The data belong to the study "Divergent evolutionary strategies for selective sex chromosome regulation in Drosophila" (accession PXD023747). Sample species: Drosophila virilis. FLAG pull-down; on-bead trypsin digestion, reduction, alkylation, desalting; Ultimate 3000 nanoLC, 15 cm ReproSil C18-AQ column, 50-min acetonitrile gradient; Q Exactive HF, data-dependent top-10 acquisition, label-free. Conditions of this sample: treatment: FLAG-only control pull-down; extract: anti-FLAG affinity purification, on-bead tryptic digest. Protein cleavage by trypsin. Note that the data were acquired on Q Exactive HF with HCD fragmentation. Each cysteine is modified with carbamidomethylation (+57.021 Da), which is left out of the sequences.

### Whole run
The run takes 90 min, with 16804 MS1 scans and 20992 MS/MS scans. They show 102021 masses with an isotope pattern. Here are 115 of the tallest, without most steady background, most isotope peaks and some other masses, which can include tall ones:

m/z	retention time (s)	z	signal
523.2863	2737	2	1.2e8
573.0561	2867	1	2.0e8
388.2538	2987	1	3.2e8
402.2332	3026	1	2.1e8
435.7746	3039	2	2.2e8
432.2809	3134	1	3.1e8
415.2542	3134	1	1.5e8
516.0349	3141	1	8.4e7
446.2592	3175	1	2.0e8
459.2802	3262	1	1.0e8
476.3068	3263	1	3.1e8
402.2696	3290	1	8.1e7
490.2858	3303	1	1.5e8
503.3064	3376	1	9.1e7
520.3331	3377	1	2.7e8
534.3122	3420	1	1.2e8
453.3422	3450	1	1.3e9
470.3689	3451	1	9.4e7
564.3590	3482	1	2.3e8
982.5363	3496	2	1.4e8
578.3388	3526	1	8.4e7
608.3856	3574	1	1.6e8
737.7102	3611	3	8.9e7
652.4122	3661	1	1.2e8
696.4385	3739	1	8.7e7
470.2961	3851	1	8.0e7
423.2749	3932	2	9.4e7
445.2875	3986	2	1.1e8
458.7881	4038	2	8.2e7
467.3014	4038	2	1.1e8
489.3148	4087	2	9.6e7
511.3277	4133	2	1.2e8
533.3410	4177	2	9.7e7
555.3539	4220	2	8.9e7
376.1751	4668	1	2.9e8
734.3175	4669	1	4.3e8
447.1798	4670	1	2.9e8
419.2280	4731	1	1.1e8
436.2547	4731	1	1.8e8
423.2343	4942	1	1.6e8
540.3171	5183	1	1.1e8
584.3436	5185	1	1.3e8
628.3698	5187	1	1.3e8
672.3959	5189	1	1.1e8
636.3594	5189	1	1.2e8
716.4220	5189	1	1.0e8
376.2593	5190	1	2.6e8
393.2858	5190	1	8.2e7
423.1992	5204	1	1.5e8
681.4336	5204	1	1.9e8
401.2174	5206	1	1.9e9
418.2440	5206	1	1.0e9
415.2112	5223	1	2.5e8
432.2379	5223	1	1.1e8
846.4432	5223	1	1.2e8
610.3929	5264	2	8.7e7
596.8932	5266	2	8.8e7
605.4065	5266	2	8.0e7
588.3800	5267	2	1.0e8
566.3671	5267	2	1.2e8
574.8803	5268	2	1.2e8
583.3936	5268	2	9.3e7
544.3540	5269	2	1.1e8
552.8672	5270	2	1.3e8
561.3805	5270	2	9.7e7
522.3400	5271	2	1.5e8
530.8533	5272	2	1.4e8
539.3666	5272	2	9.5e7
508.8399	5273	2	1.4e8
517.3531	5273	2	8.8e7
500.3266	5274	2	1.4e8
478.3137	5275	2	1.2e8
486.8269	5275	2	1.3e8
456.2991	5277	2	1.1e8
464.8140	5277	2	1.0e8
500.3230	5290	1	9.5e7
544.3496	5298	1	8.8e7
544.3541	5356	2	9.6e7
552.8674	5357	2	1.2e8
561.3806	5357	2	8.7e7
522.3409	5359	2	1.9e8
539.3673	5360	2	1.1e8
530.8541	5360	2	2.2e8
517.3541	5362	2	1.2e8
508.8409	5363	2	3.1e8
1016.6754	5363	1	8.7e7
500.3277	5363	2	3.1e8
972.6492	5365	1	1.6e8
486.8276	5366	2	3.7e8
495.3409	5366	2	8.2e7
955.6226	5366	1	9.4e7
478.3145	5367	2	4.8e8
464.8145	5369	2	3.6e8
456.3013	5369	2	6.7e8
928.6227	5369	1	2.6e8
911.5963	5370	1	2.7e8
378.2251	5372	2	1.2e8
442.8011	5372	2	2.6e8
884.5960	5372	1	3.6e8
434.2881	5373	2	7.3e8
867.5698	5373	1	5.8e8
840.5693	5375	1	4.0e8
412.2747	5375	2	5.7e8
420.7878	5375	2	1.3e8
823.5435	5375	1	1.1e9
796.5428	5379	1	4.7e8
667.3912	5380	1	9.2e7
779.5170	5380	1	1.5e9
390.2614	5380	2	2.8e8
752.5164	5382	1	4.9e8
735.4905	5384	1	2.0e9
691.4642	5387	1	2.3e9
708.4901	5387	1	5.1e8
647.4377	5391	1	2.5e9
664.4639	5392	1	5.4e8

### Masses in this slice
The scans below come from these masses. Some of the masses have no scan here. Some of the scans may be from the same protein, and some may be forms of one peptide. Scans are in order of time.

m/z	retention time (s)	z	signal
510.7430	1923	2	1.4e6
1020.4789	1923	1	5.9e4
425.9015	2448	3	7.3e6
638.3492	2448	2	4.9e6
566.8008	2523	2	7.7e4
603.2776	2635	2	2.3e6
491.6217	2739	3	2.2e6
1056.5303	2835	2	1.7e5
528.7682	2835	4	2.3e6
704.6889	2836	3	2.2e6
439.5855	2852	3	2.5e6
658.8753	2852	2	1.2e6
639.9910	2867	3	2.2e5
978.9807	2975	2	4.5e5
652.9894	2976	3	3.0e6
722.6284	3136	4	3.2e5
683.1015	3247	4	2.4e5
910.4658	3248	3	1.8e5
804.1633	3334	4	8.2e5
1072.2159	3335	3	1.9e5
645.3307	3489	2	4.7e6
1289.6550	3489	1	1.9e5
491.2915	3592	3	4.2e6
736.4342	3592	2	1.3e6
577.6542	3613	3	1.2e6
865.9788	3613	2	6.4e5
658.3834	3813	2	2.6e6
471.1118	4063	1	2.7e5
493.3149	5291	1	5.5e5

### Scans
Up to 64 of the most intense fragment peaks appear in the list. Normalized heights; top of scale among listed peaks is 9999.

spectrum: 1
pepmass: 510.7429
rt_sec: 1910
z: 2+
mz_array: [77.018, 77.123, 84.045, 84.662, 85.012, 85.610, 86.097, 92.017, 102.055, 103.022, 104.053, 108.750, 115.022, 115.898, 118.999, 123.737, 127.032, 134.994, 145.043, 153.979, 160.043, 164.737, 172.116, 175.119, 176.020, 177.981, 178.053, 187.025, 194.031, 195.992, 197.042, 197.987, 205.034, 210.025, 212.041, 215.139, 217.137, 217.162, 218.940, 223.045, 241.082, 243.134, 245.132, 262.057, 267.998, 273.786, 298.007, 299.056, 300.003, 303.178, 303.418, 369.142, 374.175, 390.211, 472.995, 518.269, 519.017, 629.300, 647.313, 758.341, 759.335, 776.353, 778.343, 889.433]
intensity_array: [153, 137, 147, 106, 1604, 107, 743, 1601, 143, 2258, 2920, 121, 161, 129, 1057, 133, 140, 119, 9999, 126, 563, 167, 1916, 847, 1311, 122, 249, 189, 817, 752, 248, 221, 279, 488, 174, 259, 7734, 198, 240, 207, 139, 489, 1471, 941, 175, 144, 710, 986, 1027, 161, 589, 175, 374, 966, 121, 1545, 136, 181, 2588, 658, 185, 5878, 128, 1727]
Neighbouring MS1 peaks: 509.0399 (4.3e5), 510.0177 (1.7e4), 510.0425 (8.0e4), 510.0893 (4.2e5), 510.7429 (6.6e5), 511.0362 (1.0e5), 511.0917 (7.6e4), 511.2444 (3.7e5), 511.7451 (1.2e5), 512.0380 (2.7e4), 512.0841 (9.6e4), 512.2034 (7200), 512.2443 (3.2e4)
Suggested sequence: MLEEQSQR (near certain)
Explained peaks: immonium E-H2O 84.045, immonium L/I 86.097, immonium E 102.055, immonium M 104.053, y1 175.119, int(LE-CO) 215.139, a2 217.137, int(LE) 243.134, b2 245.132, y2 303.178, b3 374.175, y3 390.211, y4 518.269, y5-H2O 629.300, y5 647.313, y6-H2O 758.341, y6 776.353, y7 889.433

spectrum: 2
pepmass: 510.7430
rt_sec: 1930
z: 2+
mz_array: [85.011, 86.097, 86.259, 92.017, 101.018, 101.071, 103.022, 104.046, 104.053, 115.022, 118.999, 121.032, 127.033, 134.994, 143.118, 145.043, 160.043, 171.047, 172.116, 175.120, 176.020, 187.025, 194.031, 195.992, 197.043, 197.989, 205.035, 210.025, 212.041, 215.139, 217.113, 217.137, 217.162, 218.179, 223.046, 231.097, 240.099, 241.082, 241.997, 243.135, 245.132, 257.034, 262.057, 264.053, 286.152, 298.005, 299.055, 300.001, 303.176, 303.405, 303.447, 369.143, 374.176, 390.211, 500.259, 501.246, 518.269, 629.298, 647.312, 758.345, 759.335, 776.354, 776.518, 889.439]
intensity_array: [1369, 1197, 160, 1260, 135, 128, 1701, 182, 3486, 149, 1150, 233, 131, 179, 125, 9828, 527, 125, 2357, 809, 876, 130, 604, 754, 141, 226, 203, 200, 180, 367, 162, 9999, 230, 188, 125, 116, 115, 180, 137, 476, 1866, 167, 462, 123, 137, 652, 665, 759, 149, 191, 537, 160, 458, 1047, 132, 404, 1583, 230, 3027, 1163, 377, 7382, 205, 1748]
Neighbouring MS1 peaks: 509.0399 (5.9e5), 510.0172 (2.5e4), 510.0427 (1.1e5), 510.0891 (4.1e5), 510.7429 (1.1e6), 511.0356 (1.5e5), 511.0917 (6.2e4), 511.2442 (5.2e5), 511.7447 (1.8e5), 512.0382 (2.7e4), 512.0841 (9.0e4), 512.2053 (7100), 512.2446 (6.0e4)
Same precursor as scan 1 and at about the same time. Shared peaks include that scan's b3, y1, y2, y3, y4, y5, y6 and y7.
Suggested sequence: MLEEQSQR (near certain)
Explained peaks: immonium L/I 86.097, immonium Q 101.071, immonium M 104.053, y1 175.120, int(LE-CO) 215.139, a2 217.137, int(LE) 243.135, b2 245.132, y2-NH3 286.152, y2 303.176, b3 374.176, y3 390.211, y4-H2O 500.259, y4-NH3 501.246, y4 518.269, y5-H2O 629.298, y5 647.312, y6-H2O 758.345, y6-NH3 759.335, y6 776.354, y7 889.439

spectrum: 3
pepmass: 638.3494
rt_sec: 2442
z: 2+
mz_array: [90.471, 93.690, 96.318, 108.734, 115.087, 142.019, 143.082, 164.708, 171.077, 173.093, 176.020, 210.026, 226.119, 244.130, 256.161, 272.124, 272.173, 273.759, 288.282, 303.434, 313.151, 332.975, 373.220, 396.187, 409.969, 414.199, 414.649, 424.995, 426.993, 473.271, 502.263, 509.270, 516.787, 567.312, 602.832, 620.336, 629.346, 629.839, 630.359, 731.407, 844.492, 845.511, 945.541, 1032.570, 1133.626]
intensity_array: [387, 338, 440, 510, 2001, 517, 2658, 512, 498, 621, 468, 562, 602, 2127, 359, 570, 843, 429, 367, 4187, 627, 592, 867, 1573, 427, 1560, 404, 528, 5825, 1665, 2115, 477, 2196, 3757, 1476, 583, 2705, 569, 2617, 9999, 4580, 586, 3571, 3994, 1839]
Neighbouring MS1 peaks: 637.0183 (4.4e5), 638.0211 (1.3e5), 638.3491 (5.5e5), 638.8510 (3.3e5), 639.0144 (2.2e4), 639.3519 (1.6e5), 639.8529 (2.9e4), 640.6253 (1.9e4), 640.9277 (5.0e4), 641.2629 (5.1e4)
Suggested sequence: AATSTITKETPR (near certain)
Explained peaks: a2 115.087, b2 143.082, int(AT) 173.093, b3-H2O 226.119, b3 244.130, y2 272.173, b4-H2O 313.151, y3 373.220, b5-H2O 414.199, y8++ 473.271, y4 502.263, y9++ 516.787, y10++ 567.312, y11++ 602.832, precursor-H2O++ 629.346, precursor-NH3++ 629.839, y5 630.359, y6 731.407, y7 844.492, y8 945.541, y9 1032.570, y10 1133.626

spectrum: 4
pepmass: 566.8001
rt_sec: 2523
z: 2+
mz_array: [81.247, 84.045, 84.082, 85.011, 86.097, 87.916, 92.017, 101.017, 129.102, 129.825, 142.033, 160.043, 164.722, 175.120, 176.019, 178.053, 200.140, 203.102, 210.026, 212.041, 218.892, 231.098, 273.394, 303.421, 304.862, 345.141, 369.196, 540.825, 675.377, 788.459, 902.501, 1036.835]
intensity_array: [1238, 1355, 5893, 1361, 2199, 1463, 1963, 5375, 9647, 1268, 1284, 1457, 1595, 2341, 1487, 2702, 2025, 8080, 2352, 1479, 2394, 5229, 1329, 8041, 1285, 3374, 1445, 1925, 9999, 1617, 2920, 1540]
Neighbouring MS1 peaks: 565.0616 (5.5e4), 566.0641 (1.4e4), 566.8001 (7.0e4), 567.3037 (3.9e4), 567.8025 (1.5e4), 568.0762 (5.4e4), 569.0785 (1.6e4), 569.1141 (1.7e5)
Suggested sequence: TENISGDIKR (likely)
Explained peaks: immonium E-H2O 84.045, immonium K-NH3 84.082, immonium L/I 86.097, y1 175.120, a2 203.102, b2 231.098, b3 345.141, y6 675.377, y7 788.459, y8 902.501

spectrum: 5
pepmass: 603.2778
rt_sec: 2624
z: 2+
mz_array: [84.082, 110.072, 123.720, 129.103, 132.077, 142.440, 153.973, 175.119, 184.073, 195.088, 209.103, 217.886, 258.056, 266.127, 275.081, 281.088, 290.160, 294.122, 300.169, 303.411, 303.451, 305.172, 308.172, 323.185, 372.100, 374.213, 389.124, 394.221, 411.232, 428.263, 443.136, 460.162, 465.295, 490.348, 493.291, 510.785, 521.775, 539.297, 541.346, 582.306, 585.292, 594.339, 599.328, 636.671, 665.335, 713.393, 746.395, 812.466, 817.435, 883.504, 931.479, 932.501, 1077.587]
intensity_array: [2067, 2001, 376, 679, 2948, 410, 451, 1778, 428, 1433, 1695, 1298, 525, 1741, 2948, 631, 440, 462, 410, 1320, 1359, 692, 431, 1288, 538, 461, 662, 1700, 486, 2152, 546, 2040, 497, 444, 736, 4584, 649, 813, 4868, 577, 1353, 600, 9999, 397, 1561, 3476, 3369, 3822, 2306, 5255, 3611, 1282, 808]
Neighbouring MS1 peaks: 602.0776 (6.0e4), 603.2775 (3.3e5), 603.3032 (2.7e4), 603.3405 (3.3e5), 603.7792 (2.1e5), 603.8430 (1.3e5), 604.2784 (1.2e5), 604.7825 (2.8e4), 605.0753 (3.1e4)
Suggested sequence: NCNAFPQGAAR (near certain)
Explained peaks: y1 175.119, b2-NH3 258.056, b2 275.081, y6++ 300.169, b3-NH3 372.100, y4 374.213, b3 389.124, b4-NH3 443.136, b4 460.162, y6-NH3 582.306, y6 599.328, y7 746.395, y8 817.435, y9 931.479
Probably mixed in: KGHAVGDIPGVR [z=2] - b3 323.185, b4 394.221, y4 428.263, b5 493.291, y5 541.346, b7 665.335, y7 713.393, y8 812.466, y9 883.504, b10 932.501, y11 1077.587

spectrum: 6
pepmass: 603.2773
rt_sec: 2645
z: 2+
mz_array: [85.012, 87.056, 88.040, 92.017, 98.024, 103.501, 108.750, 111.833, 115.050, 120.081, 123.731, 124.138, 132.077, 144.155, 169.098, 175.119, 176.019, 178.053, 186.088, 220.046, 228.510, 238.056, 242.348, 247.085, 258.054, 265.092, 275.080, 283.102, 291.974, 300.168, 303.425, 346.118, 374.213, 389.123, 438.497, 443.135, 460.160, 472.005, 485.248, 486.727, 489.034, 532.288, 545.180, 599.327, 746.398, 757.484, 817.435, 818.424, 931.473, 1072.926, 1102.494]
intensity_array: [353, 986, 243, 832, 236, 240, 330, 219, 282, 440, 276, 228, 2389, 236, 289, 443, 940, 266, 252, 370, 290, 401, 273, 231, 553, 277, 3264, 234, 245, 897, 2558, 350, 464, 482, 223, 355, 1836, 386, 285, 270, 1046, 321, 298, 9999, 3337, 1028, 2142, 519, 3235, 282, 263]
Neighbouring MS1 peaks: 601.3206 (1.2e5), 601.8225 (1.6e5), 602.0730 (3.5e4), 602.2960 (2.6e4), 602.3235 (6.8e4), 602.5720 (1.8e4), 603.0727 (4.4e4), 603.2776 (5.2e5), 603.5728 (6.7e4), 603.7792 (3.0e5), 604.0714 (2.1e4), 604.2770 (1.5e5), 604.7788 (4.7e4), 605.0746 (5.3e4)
Same precursor as scan 5 and at about the same time. Shared peaks include that scan's b4, y1, y4, y6, y6++, y7, y8 and y9.
Suggested sequence: NCNAFPQGAAR (near certain)
Explained peaks: a1 87.056, immonium F 120.081, y1 175.119, int(NA) 186.088, a2 247.085, b2-NH3 258.054, b2 275.080, y6++ 300.168, int(CNA) 346.118, y4 374.213, b3 389.123, b4-NH3 443.135, b4 460.160, y5-NH3 485.248, y6 599.327, y7 746.398, y8 817.435, y9 931.473

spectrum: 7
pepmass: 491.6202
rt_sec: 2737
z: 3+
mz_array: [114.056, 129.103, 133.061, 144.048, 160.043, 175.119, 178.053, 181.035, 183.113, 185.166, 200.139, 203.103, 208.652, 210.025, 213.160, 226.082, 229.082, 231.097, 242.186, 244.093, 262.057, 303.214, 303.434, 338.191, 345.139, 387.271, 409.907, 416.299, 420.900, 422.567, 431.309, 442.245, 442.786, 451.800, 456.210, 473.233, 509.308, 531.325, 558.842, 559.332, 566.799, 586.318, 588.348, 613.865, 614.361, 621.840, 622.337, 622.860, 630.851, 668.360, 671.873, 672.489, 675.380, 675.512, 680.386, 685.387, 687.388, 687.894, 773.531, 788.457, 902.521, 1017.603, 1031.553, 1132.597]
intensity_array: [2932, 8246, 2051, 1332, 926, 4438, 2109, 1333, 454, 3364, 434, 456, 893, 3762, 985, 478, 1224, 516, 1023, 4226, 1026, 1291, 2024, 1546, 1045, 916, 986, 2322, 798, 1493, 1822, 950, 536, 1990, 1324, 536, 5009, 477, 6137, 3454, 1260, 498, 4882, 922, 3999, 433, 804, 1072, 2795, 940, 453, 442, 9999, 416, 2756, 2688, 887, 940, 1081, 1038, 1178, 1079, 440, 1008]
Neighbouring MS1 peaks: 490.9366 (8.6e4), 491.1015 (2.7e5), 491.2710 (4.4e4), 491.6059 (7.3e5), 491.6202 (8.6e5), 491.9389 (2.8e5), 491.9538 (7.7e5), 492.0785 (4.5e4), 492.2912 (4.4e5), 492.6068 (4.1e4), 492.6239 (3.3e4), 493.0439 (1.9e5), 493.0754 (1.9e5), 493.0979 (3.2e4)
Suggested sequence: VLKTENISGDIKR (near certain)
Explained peaks: y1 175.119, a2 185.166, y3-NH3++ 200.139, y3++ 208.652, b2 213.160, y2 303.214, y6++ 338.191, int(TEN) 345.139, y3 416.299, y11+++ 420.900, int(KTEN) 473.233, y4 531.325, y10++ 566.799, y5 588.348, y11-H2O++ 621.840, y11-NH3++ 622.337, y11++ 630.851, b6-NH3 668.360, y6 675.380, b6 685.387, y12++ 687.388, y12++ 13C 687.894, y7 788.457, y8 902.521, y9 1031.553, y10 1132.597

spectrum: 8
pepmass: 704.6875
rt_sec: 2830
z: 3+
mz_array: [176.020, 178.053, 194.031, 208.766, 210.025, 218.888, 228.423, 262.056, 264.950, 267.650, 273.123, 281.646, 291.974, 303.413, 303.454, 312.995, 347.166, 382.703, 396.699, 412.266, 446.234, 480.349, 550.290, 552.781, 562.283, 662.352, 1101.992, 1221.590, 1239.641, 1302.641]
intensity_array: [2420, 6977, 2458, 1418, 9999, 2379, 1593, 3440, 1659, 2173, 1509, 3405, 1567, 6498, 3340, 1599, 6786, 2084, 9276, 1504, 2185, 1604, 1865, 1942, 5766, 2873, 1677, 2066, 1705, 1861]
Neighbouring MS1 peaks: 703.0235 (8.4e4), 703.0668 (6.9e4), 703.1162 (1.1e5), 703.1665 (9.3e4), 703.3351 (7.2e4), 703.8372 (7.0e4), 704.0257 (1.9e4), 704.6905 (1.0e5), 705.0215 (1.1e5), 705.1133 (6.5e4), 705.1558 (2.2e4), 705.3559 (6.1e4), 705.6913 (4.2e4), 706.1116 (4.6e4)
Suggested sequence: RGNPHMVVETQVDVQSTSK (very likely)
Explained peaks: b5++ 281.646, b6++ 347.166, b7++ 396.699, b8++ 446.234, y5 550.290, b5 562.283, y11 1221.590, y12-H2O 1302.641

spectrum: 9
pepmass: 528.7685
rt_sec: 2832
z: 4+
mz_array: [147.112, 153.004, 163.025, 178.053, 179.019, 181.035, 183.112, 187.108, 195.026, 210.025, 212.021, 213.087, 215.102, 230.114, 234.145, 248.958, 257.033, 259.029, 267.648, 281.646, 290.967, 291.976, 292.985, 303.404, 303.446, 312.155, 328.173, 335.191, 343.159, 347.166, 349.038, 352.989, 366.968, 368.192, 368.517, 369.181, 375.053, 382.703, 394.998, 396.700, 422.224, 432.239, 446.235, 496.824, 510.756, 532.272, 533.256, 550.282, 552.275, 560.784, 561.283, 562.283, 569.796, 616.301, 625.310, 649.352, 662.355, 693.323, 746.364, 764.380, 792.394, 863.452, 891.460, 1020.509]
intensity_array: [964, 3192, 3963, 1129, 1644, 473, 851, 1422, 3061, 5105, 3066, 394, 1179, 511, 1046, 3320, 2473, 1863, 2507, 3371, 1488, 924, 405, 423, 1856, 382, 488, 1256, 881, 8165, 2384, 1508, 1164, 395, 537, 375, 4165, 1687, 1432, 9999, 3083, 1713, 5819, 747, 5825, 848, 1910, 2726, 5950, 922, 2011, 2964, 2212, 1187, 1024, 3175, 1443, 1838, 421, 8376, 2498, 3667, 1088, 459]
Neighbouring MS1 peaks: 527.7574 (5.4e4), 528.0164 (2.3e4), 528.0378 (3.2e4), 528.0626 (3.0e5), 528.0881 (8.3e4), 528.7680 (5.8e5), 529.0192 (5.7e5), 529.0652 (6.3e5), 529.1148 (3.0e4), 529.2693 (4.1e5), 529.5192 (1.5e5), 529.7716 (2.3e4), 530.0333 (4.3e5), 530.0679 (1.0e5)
Same neutral mass as scan 8, in a different charge state and at about the same time. The peaks in common include scan 8's b5, b5++, b6++, b7++, b8++ and y5.
Suggested sequence: RGNPHMVVETQVDVQSTSK (near certain)
Explained peaks: y1 147.112, int(VD-CO) 187.108, int(VD) 215.102, int(TQ) 230.114, y2 234.145, b5++ 281.646, b3 328.173, y3 335.191, int(QVD) 343.159, b6++ 347.166, b7++ 396.700, y4 422.224, b8++ 446.235, b9++ 510.756, y5-H2O 532.272, y5-NH3 533.256, y5 550.282, b10-H2O++ 552.275, b10++ 561.283, b5 562.283, b11-H2O++ 616.301, b11++ 625.310, y6 649.352, b6 693.323, y7-H2O 746.364, y7 764.380, b7 792.394, y8 863.452, b8 891.460, b9 1020.509

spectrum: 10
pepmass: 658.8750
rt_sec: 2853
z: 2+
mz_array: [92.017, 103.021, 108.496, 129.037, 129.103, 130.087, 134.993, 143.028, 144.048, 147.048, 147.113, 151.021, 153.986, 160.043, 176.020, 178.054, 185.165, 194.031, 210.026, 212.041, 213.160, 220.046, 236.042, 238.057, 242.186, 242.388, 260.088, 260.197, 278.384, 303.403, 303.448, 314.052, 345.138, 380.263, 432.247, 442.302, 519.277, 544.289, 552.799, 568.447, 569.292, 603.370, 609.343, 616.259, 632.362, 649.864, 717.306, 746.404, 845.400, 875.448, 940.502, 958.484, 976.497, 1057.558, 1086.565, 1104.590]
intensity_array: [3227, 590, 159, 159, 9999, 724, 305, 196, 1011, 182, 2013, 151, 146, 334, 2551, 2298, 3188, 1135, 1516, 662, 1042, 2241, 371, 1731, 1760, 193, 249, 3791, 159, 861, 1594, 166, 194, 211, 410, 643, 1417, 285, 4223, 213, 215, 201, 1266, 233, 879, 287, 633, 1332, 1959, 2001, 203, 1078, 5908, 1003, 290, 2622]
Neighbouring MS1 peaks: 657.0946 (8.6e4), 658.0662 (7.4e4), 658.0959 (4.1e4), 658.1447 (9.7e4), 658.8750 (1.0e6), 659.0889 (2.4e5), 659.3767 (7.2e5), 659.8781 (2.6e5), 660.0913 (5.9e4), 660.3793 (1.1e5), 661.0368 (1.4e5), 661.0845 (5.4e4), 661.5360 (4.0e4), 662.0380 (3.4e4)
Against scan 7, this peptide measures about 156.10 Da lighter. Shared peaks include that scan's b2. Moved by the same mass: scan 7's y2 to 147.113 (y1 here), y3 to 260.197 (y2 here), y5 to 432.247 (y4 here), y6 to 519.277 (y5 here), y7 to 632.362 (y6 here).
Suggested sequence: VLKTENISGDIK (near certain)
Explained peaks: y1-H2O 129.103, y1-NH3 130.087, y1 147.113, a2 185.165, b2 213.160, y2-H2O 242.186, int(SGD) 260.088, y2 260.197, int(TEN) 345.138, y4 432.247, b4 442.302, y5 519.277, y10-NH3++ 544.289, y10++ 552.799, y11++ 609.343, y6 632.362, precursor-H2O++ 649.864, y7 746.404, y8 875.448, y9-H2O 958.484, y9 976.497, b10 1057.558, y10 1104.590

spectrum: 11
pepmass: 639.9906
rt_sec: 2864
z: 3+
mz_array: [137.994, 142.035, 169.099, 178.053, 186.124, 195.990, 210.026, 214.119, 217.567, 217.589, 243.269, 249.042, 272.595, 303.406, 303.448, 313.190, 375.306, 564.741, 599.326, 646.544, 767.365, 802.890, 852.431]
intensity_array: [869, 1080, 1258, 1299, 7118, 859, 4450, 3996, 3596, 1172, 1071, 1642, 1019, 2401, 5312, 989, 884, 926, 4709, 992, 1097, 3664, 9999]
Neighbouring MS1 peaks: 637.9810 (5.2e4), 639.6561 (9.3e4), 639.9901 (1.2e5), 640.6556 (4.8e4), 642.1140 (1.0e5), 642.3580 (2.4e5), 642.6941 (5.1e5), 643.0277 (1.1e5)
Suggested sequence: NVVAATRNCNAFPQGAAR isolated at M+1 (toss-up)
Explained peaks: a2 186.124, b2 214.119, b3 313.190, y6 599.326, y14++ 767.365, y15++ 802.890, y16++ 852.431

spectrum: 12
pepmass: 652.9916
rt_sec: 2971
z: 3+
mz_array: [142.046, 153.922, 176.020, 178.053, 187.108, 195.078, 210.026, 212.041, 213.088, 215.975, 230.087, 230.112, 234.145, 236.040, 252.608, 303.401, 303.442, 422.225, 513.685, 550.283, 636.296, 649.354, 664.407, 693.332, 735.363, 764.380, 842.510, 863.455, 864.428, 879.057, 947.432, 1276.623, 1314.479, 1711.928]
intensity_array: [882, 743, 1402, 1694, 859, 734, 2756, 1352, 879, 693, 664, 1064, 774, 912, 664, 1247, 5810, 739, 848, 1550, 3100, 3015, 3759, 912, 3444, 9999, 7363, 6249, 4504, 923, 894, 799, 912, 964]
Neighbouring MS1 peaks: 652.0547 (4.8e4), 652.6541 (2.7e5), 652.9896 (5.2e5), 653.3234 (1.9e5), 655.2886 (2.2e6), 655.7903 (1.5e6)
Suggested sequence: GNPHMVVETQVDVQSTSK isolated at M+1 (very likely)
Explained peaks: int(TQ) 230.112, y2 234.145, y4 422.225, y5 550.283, b6 636.296, y6 649.354, b7 735.363, y7 764.380, y8 863.455, b9-H2O 947.432

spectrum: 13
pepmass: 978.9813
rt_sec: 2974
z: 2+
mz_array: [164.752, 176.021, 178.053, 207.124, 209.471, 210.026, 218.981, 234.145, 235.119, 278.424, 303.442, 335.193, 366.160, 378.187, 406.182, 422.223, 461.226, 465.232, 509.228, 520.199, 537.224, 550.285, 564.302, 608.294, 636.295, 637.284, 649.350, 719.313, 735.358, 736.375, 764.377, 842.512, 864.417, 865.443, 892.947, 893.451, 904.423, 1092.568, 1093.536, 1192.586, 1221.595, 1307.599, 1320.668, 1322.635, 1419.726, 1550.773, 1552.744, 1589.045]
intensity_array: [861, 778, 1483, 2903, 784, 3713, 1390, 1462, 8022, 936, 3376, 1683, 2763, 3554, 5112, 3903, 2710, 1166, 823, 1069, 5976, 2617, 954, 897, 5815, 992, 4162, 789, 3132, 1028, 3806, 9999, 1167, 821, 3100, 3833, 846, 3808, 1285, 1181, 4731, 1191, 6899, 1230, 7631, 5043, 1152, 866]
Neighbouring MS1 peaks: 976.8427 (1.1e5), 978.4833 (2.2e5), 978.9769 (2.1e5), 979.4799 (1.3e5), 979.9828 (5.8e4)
Suggested sequence: GNPHMVVETQVDVQSTSK isolated at M+1 (near certain)
Explained peaks: int(PH-CO) 207.124, y2 234.145, int(PH) 235.119, y3 335.193, int(PHM) 366.160, a4 378.187, b4 406.182, y4 422.223, a5 509.228, b5-NH3 520.199, b5 537.224, y5 550.285, a6 608.294, b6 636.295, y6 649.350, b7 735.358, y7 764.377, b8 864.417, y16++ 892.947, y16++ 13C 893.451, y10 1092.568, b11 1192.586, y11 1221.595, b12 1307.599, y12 1320.668, y13 1419.726, y14 1550.773

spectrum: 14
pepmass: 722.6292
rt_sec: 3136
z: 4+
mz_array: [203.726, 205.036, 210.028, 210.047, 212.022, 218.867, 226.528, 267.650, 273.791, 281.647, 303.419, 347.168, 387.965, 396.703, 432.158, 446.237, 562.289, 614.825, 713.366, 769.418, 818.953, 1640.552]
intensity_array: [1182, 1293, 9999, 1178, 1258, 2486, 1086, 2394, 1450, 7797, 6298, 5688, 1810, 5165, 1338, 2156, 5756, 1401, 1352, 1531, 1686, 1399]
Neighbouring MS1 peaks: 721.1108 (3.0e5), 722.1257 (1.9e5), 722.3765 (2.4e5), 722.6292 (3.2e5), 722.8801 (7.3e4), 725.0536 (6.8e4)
Suggested sequence: RGNPHMVVETQVDVQSTSKAATSTITK isolated at M+2 (toss-up)
Explained peaks: b5++ 281.647, b6++ 347.168, b7++ 396.703, b8++ 446.237, b5 562.289, y15++ 769.418, y16++ 818.953

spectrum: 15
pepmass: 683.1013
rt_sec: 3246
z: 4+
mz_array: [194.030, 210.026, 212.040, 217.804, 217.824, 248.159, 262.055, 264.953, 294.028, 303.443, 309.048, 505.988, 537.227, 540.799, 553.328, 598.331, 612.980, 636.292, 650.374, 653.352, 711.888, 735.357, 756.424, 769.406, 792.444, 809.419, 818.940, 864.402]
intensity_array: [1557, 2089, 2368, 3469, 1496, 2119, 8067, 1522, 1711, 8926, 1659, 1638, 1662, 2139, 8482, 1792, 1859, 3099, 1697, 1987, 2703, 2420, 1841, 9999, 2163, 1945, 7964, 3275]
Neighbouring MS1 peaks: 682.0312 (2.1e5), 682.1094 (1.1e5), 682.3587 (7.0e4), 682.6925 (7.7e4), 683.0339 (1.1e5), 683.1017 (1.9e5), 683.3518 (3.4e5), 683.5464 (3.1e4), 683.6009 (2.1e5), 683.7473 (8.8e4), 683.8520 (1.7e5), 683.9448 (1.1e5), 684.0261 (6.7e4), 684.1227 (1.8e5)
Suggested sequence: GNPHMVVETQVDVQSTSKAATSTITK (very likely)
Explained peaks: y2 248.159, b5 537.227, y12++ 598.331, b6 636.292, y6 650.374, y13-H2O++ 653.352, y14++ 711.888, b7 735.357, y15++ 769.406, y8 792.444, y16++ 818.940, b8 864.402

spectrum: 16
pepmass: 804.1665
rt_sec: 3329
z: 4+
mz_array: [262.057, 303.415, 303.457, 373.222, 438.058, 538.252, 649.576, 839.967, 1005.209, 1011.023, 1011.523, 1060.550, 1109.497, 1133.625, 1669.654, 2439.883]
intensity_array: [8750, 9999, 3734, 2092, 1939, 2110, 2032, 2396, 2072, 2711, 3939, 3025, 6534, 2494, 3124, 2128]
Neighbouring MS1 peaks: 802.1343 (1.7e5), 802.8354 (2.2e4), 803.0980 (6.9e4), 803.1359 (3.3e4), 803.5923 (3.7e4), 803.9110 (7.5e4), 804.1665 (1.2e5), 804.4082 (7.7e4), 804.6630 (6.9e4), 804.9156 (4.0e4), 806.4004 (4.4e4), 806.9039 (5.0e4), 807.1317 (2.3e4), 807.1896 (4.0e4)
Suggested sequence: GNPHMVVETQVDVQSTSKAATSTITKETPR isolated at M+1 (toss-up)
Explained peaks: y3 373.222, b10-H2O++ 538.252, y16++ 839.967, y19++ 1011.023, y19++ 13C 1011.523, y20++ 1060.550, y10 1133.625

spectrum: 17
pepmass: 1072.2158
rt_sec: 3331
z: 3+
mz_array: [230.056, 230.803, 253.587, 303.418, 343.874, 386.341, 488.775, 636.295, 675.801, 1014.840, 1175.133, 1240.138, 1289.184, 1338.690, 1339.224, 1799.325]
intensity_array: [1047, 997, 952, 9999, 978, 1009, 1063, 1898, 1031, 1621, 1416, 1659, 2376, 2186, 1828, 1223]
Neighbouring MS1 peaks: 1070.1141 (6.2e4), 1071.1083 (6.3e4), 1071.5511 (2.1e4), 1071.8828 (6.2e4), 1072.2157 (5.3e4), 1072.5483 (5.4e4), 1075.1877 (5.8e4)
Suggested sequence: GNPHMVVETQVDVQSTSKAATSTITKETPR isolated at M+2 (toss-up)
Explained peaks: b6 636.295, y22++ 1175.133, y24++ 1289.184, y25++ 1338.690

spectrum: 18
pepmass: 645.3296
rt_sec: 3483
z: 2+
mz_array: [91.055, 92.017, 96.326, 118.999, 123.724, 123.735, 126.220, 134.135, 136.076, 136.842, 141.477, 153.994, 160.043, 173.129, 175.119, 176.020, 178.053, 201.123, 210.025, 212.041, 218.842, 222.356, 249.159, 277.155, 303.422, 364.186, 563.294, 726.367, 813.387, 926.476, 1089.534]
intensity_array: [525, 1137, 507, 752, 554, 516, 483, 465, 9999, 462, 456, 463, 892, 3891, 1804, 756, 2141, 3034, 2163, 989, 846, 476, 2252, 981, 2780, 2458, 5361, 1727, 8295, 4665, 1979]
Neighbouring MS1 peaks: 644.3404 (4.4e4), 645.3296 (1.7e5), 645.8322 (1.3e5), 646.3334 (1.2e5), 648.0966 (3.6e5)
Suggested sequence: SLYLSYPGYAR (near certain)
Explained peaks: immonium Y 136.076, a2 173.129, y1 175.119, b2 201.123, int(LY-CO) 249.159, int(LY) 277.155, b3 364.186, y5 563.294, y7 813.387, y8 926.476, y9 1089.534

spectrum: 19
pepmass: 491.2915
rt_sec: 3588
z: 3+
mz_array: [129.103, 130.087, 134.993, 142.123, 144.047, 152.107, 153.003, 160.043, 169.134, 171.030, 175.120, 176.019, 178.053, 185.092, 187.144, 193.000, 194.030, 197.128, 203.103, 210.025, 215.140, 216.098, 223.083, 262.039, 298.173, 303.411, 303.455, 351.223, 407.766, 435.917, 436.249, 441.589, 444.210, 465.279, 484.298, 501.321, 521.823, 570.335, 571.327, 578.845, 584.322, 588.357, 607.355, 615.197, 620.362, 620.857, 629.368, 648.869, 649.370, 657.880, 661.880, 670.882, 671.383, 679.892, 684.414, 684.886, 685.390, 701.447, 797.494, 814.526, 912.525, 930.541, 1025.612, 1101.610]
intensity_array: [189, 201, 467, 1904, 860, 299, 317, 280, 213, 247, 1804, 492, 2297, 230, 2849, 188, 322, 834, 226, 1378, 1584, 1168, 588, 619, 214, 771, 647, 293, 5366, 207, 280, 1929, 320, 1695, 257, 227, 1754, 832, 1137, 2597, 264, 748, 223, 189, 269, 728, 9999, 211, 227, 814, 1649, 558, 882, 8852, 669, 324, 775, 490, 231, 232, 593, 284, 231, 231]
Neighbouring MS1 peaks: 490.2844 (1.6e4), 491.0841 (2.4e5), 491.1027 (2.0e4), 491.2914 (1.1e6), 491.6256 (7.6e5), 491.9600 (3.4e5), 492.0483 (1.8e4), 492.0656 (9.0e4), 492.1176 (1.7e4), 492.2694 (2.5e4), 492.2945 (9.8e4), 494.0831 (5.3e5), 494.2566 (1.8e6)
Suggested sequence: ITTNLDIISGLRR (near certain)
Explained peaks: y1 175.120, int(TT-H2O) 185.092, a2 187.144, b2-H2O 197.128, int(TT) 203.103, b2 215.140, int(TN) 216.098, b3-H2O 298.173, y6++ 351.223, y7++ 407.766, int(TNLD) 444.210, y8++ 465.279, y4-NH3 484.298, y4 501.321, y9++ 521.823, y10-NH3++ 570.335, y5-NH3 571.327, y10++ 578.845, y5 588.357, y11-H2O++ 620.362, y11-NH3++ 620.857, y11++ 629.368, b12++ 649.370, y12-H2O++ 670.882, y12-NH3++ 671.383, y12++ 679.892, y6-NH3 684.414, y6 701.447, y7-NH3 797.494, y7 814.526, y8-NH3 912.525, y9-NH3 1025.612

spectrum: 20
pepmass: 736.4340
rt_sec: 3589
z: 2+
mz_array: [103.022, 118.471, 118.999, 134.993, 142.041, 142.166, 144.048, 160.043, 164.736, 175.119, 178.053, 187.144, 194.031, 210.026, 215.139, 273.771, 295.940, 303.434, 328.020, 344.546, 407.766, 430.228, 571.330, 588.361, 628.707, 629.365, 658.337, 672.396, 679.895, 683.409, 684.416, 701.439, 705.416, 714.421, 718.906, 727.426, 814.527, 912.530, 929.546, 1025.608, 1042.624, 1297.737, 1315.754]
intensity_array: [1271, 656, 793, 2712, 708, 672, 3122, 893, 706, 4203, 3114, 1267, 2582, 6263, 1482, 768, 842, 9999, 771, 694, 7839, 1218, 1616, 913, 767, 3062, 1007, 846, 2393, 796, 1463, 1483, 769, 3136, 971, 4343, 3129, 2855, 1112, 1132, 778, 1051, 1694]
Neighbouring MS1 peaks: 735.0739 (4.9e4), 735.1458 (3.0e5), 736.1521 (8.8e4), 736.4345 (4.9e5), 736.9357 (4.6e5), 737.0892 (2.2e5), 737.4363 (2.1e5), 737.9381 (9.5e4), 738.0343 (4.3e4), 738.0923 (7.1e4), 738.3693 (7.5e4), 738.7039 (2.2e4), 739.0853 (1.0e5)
Same neutral mass as scan 19, at another charge and at about the same time. The peaks in common include scan 19's b2, y1, y5, y6, y7, y7++, y11++ and y12++.
Suggested sequence: ITTNLDIISGLRR (near certain)
Explained peaks: y1 175.119, a2 187.144, b2 215.139, y7++ 407.766, b4 430.228, y5-NH3 571.330, y5 588.361, y11++ 629.365, b6 658.337, y12++ 679.895, y6-NH3 684.416, y6 701.439, precursor-H2O++ 727.426, y7 814.527, y8-NH3 912.530, y8 929.546, y9-NH3 1025.608, y9 1042.624, b12 1297.737

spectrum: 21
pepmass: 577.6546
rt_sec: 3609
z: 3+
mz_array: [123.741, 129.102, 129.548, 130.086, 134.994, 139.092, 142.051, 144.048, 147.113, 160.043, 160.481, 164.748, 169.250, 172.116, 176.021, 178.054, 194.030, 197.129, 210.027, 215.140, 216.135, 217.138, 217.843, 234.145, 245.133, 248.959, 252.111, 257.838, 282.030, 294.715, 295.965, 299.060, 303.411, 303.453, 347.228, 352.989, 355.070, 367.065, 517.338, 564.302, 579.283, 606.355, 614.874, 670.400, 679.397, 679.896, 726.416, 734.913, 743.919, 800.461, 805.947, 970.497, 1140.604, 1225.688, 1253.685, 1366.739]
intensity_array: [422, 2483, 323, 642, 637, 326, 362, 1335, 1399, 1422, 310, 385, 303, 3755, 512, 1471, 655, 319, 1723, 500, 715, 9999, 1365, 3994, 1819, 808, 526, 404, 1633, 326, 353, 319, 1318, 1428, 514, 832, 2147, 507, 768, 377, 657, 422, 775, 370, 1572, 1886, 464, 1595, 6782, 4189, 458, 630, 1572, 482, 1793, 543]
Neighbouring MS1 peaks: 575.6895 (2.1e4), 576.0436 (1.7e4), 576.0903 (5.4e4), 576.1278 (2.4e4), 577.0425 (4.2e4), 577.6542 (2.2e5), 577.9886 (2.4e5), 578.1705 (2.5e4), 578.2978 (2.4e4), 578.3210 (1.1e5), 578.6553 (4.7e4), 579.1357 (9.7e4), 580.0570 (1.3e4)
Suggested sequence: MLEEQSQRVLGLISK (near certain)
Explained peaks: y1-H2O 129.102, y1-NH3 130.086, y1 147.113, y2-H2O 216.135, a2 217.138, y2 234.145, b2 245.133, y3 347.228, y5 517.338, y11++ 614.874, y12++ 679.397, y12++ 13C 679.896, y13-H2O++ 734.913, y13++ 743.919, y14++ 800.461

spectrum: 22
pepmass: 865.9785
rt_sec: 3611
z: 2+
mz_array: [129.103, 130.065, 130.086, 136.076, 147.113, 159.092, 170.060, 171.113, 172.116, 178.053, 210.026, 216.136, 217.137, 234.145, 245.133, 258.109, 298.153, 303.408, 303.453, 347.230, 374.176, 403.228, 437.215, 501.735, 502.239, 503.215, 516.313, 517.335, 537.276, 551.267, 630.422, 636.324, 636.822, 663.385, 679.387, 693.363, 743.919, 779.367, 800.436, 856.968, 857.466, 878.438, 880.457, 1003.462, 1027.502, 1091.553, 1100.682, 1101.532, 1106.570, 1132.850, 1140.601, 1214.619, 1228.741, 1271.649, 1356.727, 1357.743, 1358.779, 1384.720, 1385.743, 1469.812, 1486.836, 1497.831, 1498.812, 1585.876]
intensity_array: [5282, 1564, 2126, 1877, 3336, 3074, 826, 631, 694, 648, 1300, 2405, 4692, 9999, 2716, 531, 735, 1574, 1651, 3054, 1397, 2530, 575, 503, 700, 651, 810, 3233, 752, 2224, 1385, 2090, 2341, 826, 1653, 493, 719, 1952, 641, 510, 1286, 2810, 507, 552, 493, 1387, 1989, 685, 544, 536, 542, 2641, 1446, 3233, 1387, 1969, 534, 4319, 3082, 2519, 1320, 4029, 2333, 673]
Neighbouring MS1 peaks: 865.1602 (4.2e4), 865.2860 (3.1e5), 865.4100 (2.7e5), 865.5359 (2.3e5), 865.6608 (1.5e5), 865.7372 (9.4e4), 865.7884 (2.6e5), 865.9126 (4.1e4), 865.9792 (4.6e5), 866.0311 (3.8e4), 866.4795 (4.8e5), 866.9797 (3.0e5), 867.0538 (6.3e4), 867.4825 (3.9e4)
The same neutral mass as scan 21, in a different charge state and at about the same time. The peaks in common include scan 21's b2, y1, y2, y3, y5, y12++ and y13++.
Suggested sequence: MLEEQSQRVLGLISK (near certain)
Explained peaks: y1-H2O 129.103, y1-NH3 130.086, y1 147.113, int(LG) 171.113, y2-H2O 216.136, a2 217.137, y2 234.145, b2 245.133, int(EQ) 258.109, y3 347.230, b3 374.176, b8++ 501.735, b4 503.215, y5 517.335, b9++ 551.267, y6 630.422, b11++ 636.324, b11++ 13C 636.822, y12++ 679.387, y13++ 743.919, precursor-H2O++ 856.968, precursor-NH3++ 857.466, y10 1100.682, b9 1101.532, b10 1214.619, y11 1228.741, b11 1271.649, a12 1356.727, b12 1384.720, y13-NH3 1469.812, y13 1486.836, b13 1497.831

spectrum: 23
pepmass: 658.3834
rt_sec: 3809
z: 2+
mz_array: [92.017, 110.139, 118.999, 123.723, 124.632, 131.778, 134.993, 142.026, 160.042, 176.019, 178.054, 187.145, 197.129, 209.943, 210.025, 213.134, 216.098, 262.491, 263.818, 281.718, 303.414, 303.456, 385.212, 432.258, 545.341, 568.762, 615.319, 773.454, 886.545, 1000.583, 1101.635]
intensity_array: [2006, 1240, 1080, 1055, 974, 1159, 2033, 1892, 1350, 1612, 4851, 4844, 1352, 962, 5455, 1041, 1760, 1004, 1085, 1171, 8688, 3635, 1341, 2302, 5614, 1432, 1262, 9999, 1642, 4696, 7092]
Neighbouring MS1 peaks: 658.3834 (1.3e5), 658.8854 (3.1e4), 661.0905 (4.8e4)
Against scan 20, this peptide measures about 156.10 Da lighter. Moved by the same mass: scan 20's y5 to 432.258 (y4 here), y6 to 545.341 (y5 here), y8 to 773.454 (y7 here).
Suggested sequence: ITTNLDIISGLR (near certain)
Explained peaks: a2 187.145, b2-H2O 197.129, int(TN) 216.098, y4 432.258, y5 545.341, y7 773.454, y8 886.545, y9 1000.583, y10 1101.635

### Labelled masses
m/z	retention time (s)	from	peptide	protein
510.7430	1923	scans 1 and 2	MLEEQSQR	Exosome complex component 10 homolog (B4M173)
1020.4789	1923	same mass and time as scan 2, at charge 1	MLEEQSQR	Exosome complex component 10 homolog (B4M173)
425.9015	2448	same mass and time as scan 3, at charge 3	AATSTITKETPR	Exosome complex component 10 homolog (B4M173)
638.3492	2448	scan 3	AATSTITKETPR	Exosome complex component 10 homolog (B4M173)
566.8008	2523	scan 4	TENISGDIKR (uncertain)	Exosome complex component 10 homolog (B4M173), if the peptide is right
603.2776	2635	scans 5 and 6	NCNAFPQGAAR	Exosome complex component 10 homolog (B4M173)
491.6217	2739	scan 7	VLKTENISGDIKR	Exosome complex component 10 homolog (B4M173)
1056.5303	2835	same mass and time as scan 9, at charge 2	RGNPHMVVETQVDVQSTSK	Exosome complex component 10 homolog (B4M173)
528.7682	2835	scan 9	RGNPHMVVETQVDVQSTSK	Exosome complex component 10 homolog (B4M173)
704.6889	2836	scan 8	RGNPHMVVETQVDVQSTSK	Exosome complex component 10 homolog (B4M173)
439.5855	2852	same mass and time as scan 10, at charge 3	VLKTENISGDIK	Exosome complex component 10 homolog (B4M173)
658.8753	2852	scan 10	VLKTENISGDIK	Exosome complex component 10 homolog (B4M173)
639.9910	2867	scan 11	NVVAATRNCNAFPQGAAR isolated at M+1 (uncertain)	Exosome complex component 10 homolog (B4M173), if the peptide is right
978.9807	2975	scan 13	GNPHMVVETQVDVQSTSK isolated at M+1	Exosome complex component 10 homolog (B4M173)
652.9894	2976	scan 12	GNPHMVVETQVDVQSTSK isolated at M+1	Exosome complex component 10 homolog (B4M173)
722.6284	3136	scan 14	RGNPHMVVETQVDVQSTSKAATSTITK isolated at M+2 (uncertain)	Exosome complex component 10 homolog (B4M173), if the peptide is right
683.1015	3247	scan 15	GNPHMVVETQVDVQSTSKAATSTITK	Exosome complex component 10 homolog (B4M173)
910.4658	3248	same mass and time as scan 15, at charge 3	GNPHMVVETQVDVQSTSKAATSTITK	Exosome complex component 10 homolog (B4M173)
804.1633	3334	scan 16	GNPHMVVETQVDVQSTSKAATSTITKETPR isolated at M+1 (uncertain)	Exosome complex component 10 homolog (B4M173), if the peptide is right
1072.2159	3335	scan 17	GNPHMVVETQVDVQSTSKAATSTITKETPR isolated at M+2 (uncertain)	Exosome complex component 10 homolog (B4M173), if the peptide is right
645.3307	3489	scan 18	SLYLSYPGYAR	Exosome complex component 10 homolog (B4M173)
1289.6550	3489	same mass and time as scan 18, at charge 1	SLYLSYPGYAR	Exosome complex component 10 homolog (B4M173)
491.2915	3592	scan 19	ITTNLDIISGLRR	Exosome complex component 10 homolog (B4M173)
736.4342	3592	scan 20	ITTNLDIISGLRR	Exosome complex component 10 homolog (B4M173)
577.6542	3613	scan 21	MLEEQSQRVLGLISK	Exosome complex component 10 homolog (B4M173)
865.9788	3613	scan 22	MLEEQSQRVLGLISK	Exosome complex component 10 homolog (B4M173)
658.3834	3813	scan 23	ITTNLDIISGLR	Exosome complex component 10 homolog (B4M173)
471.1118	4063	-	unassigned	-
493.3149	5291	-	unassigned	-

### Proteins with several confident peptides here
- Scans 1, 2, 3, 5, 6, 7, 8, 9, 10, 12, 13, 15, 18, 19, 20, 21, 22 and 23: 12 peptides of Exosome complex component 10 homolog (Dvir\GJ23053, B4M173). These scans cover residues 51-100 and 121-163 of its 904 residues. Scans 4, 11, 14, 16 and 17 may belong here too.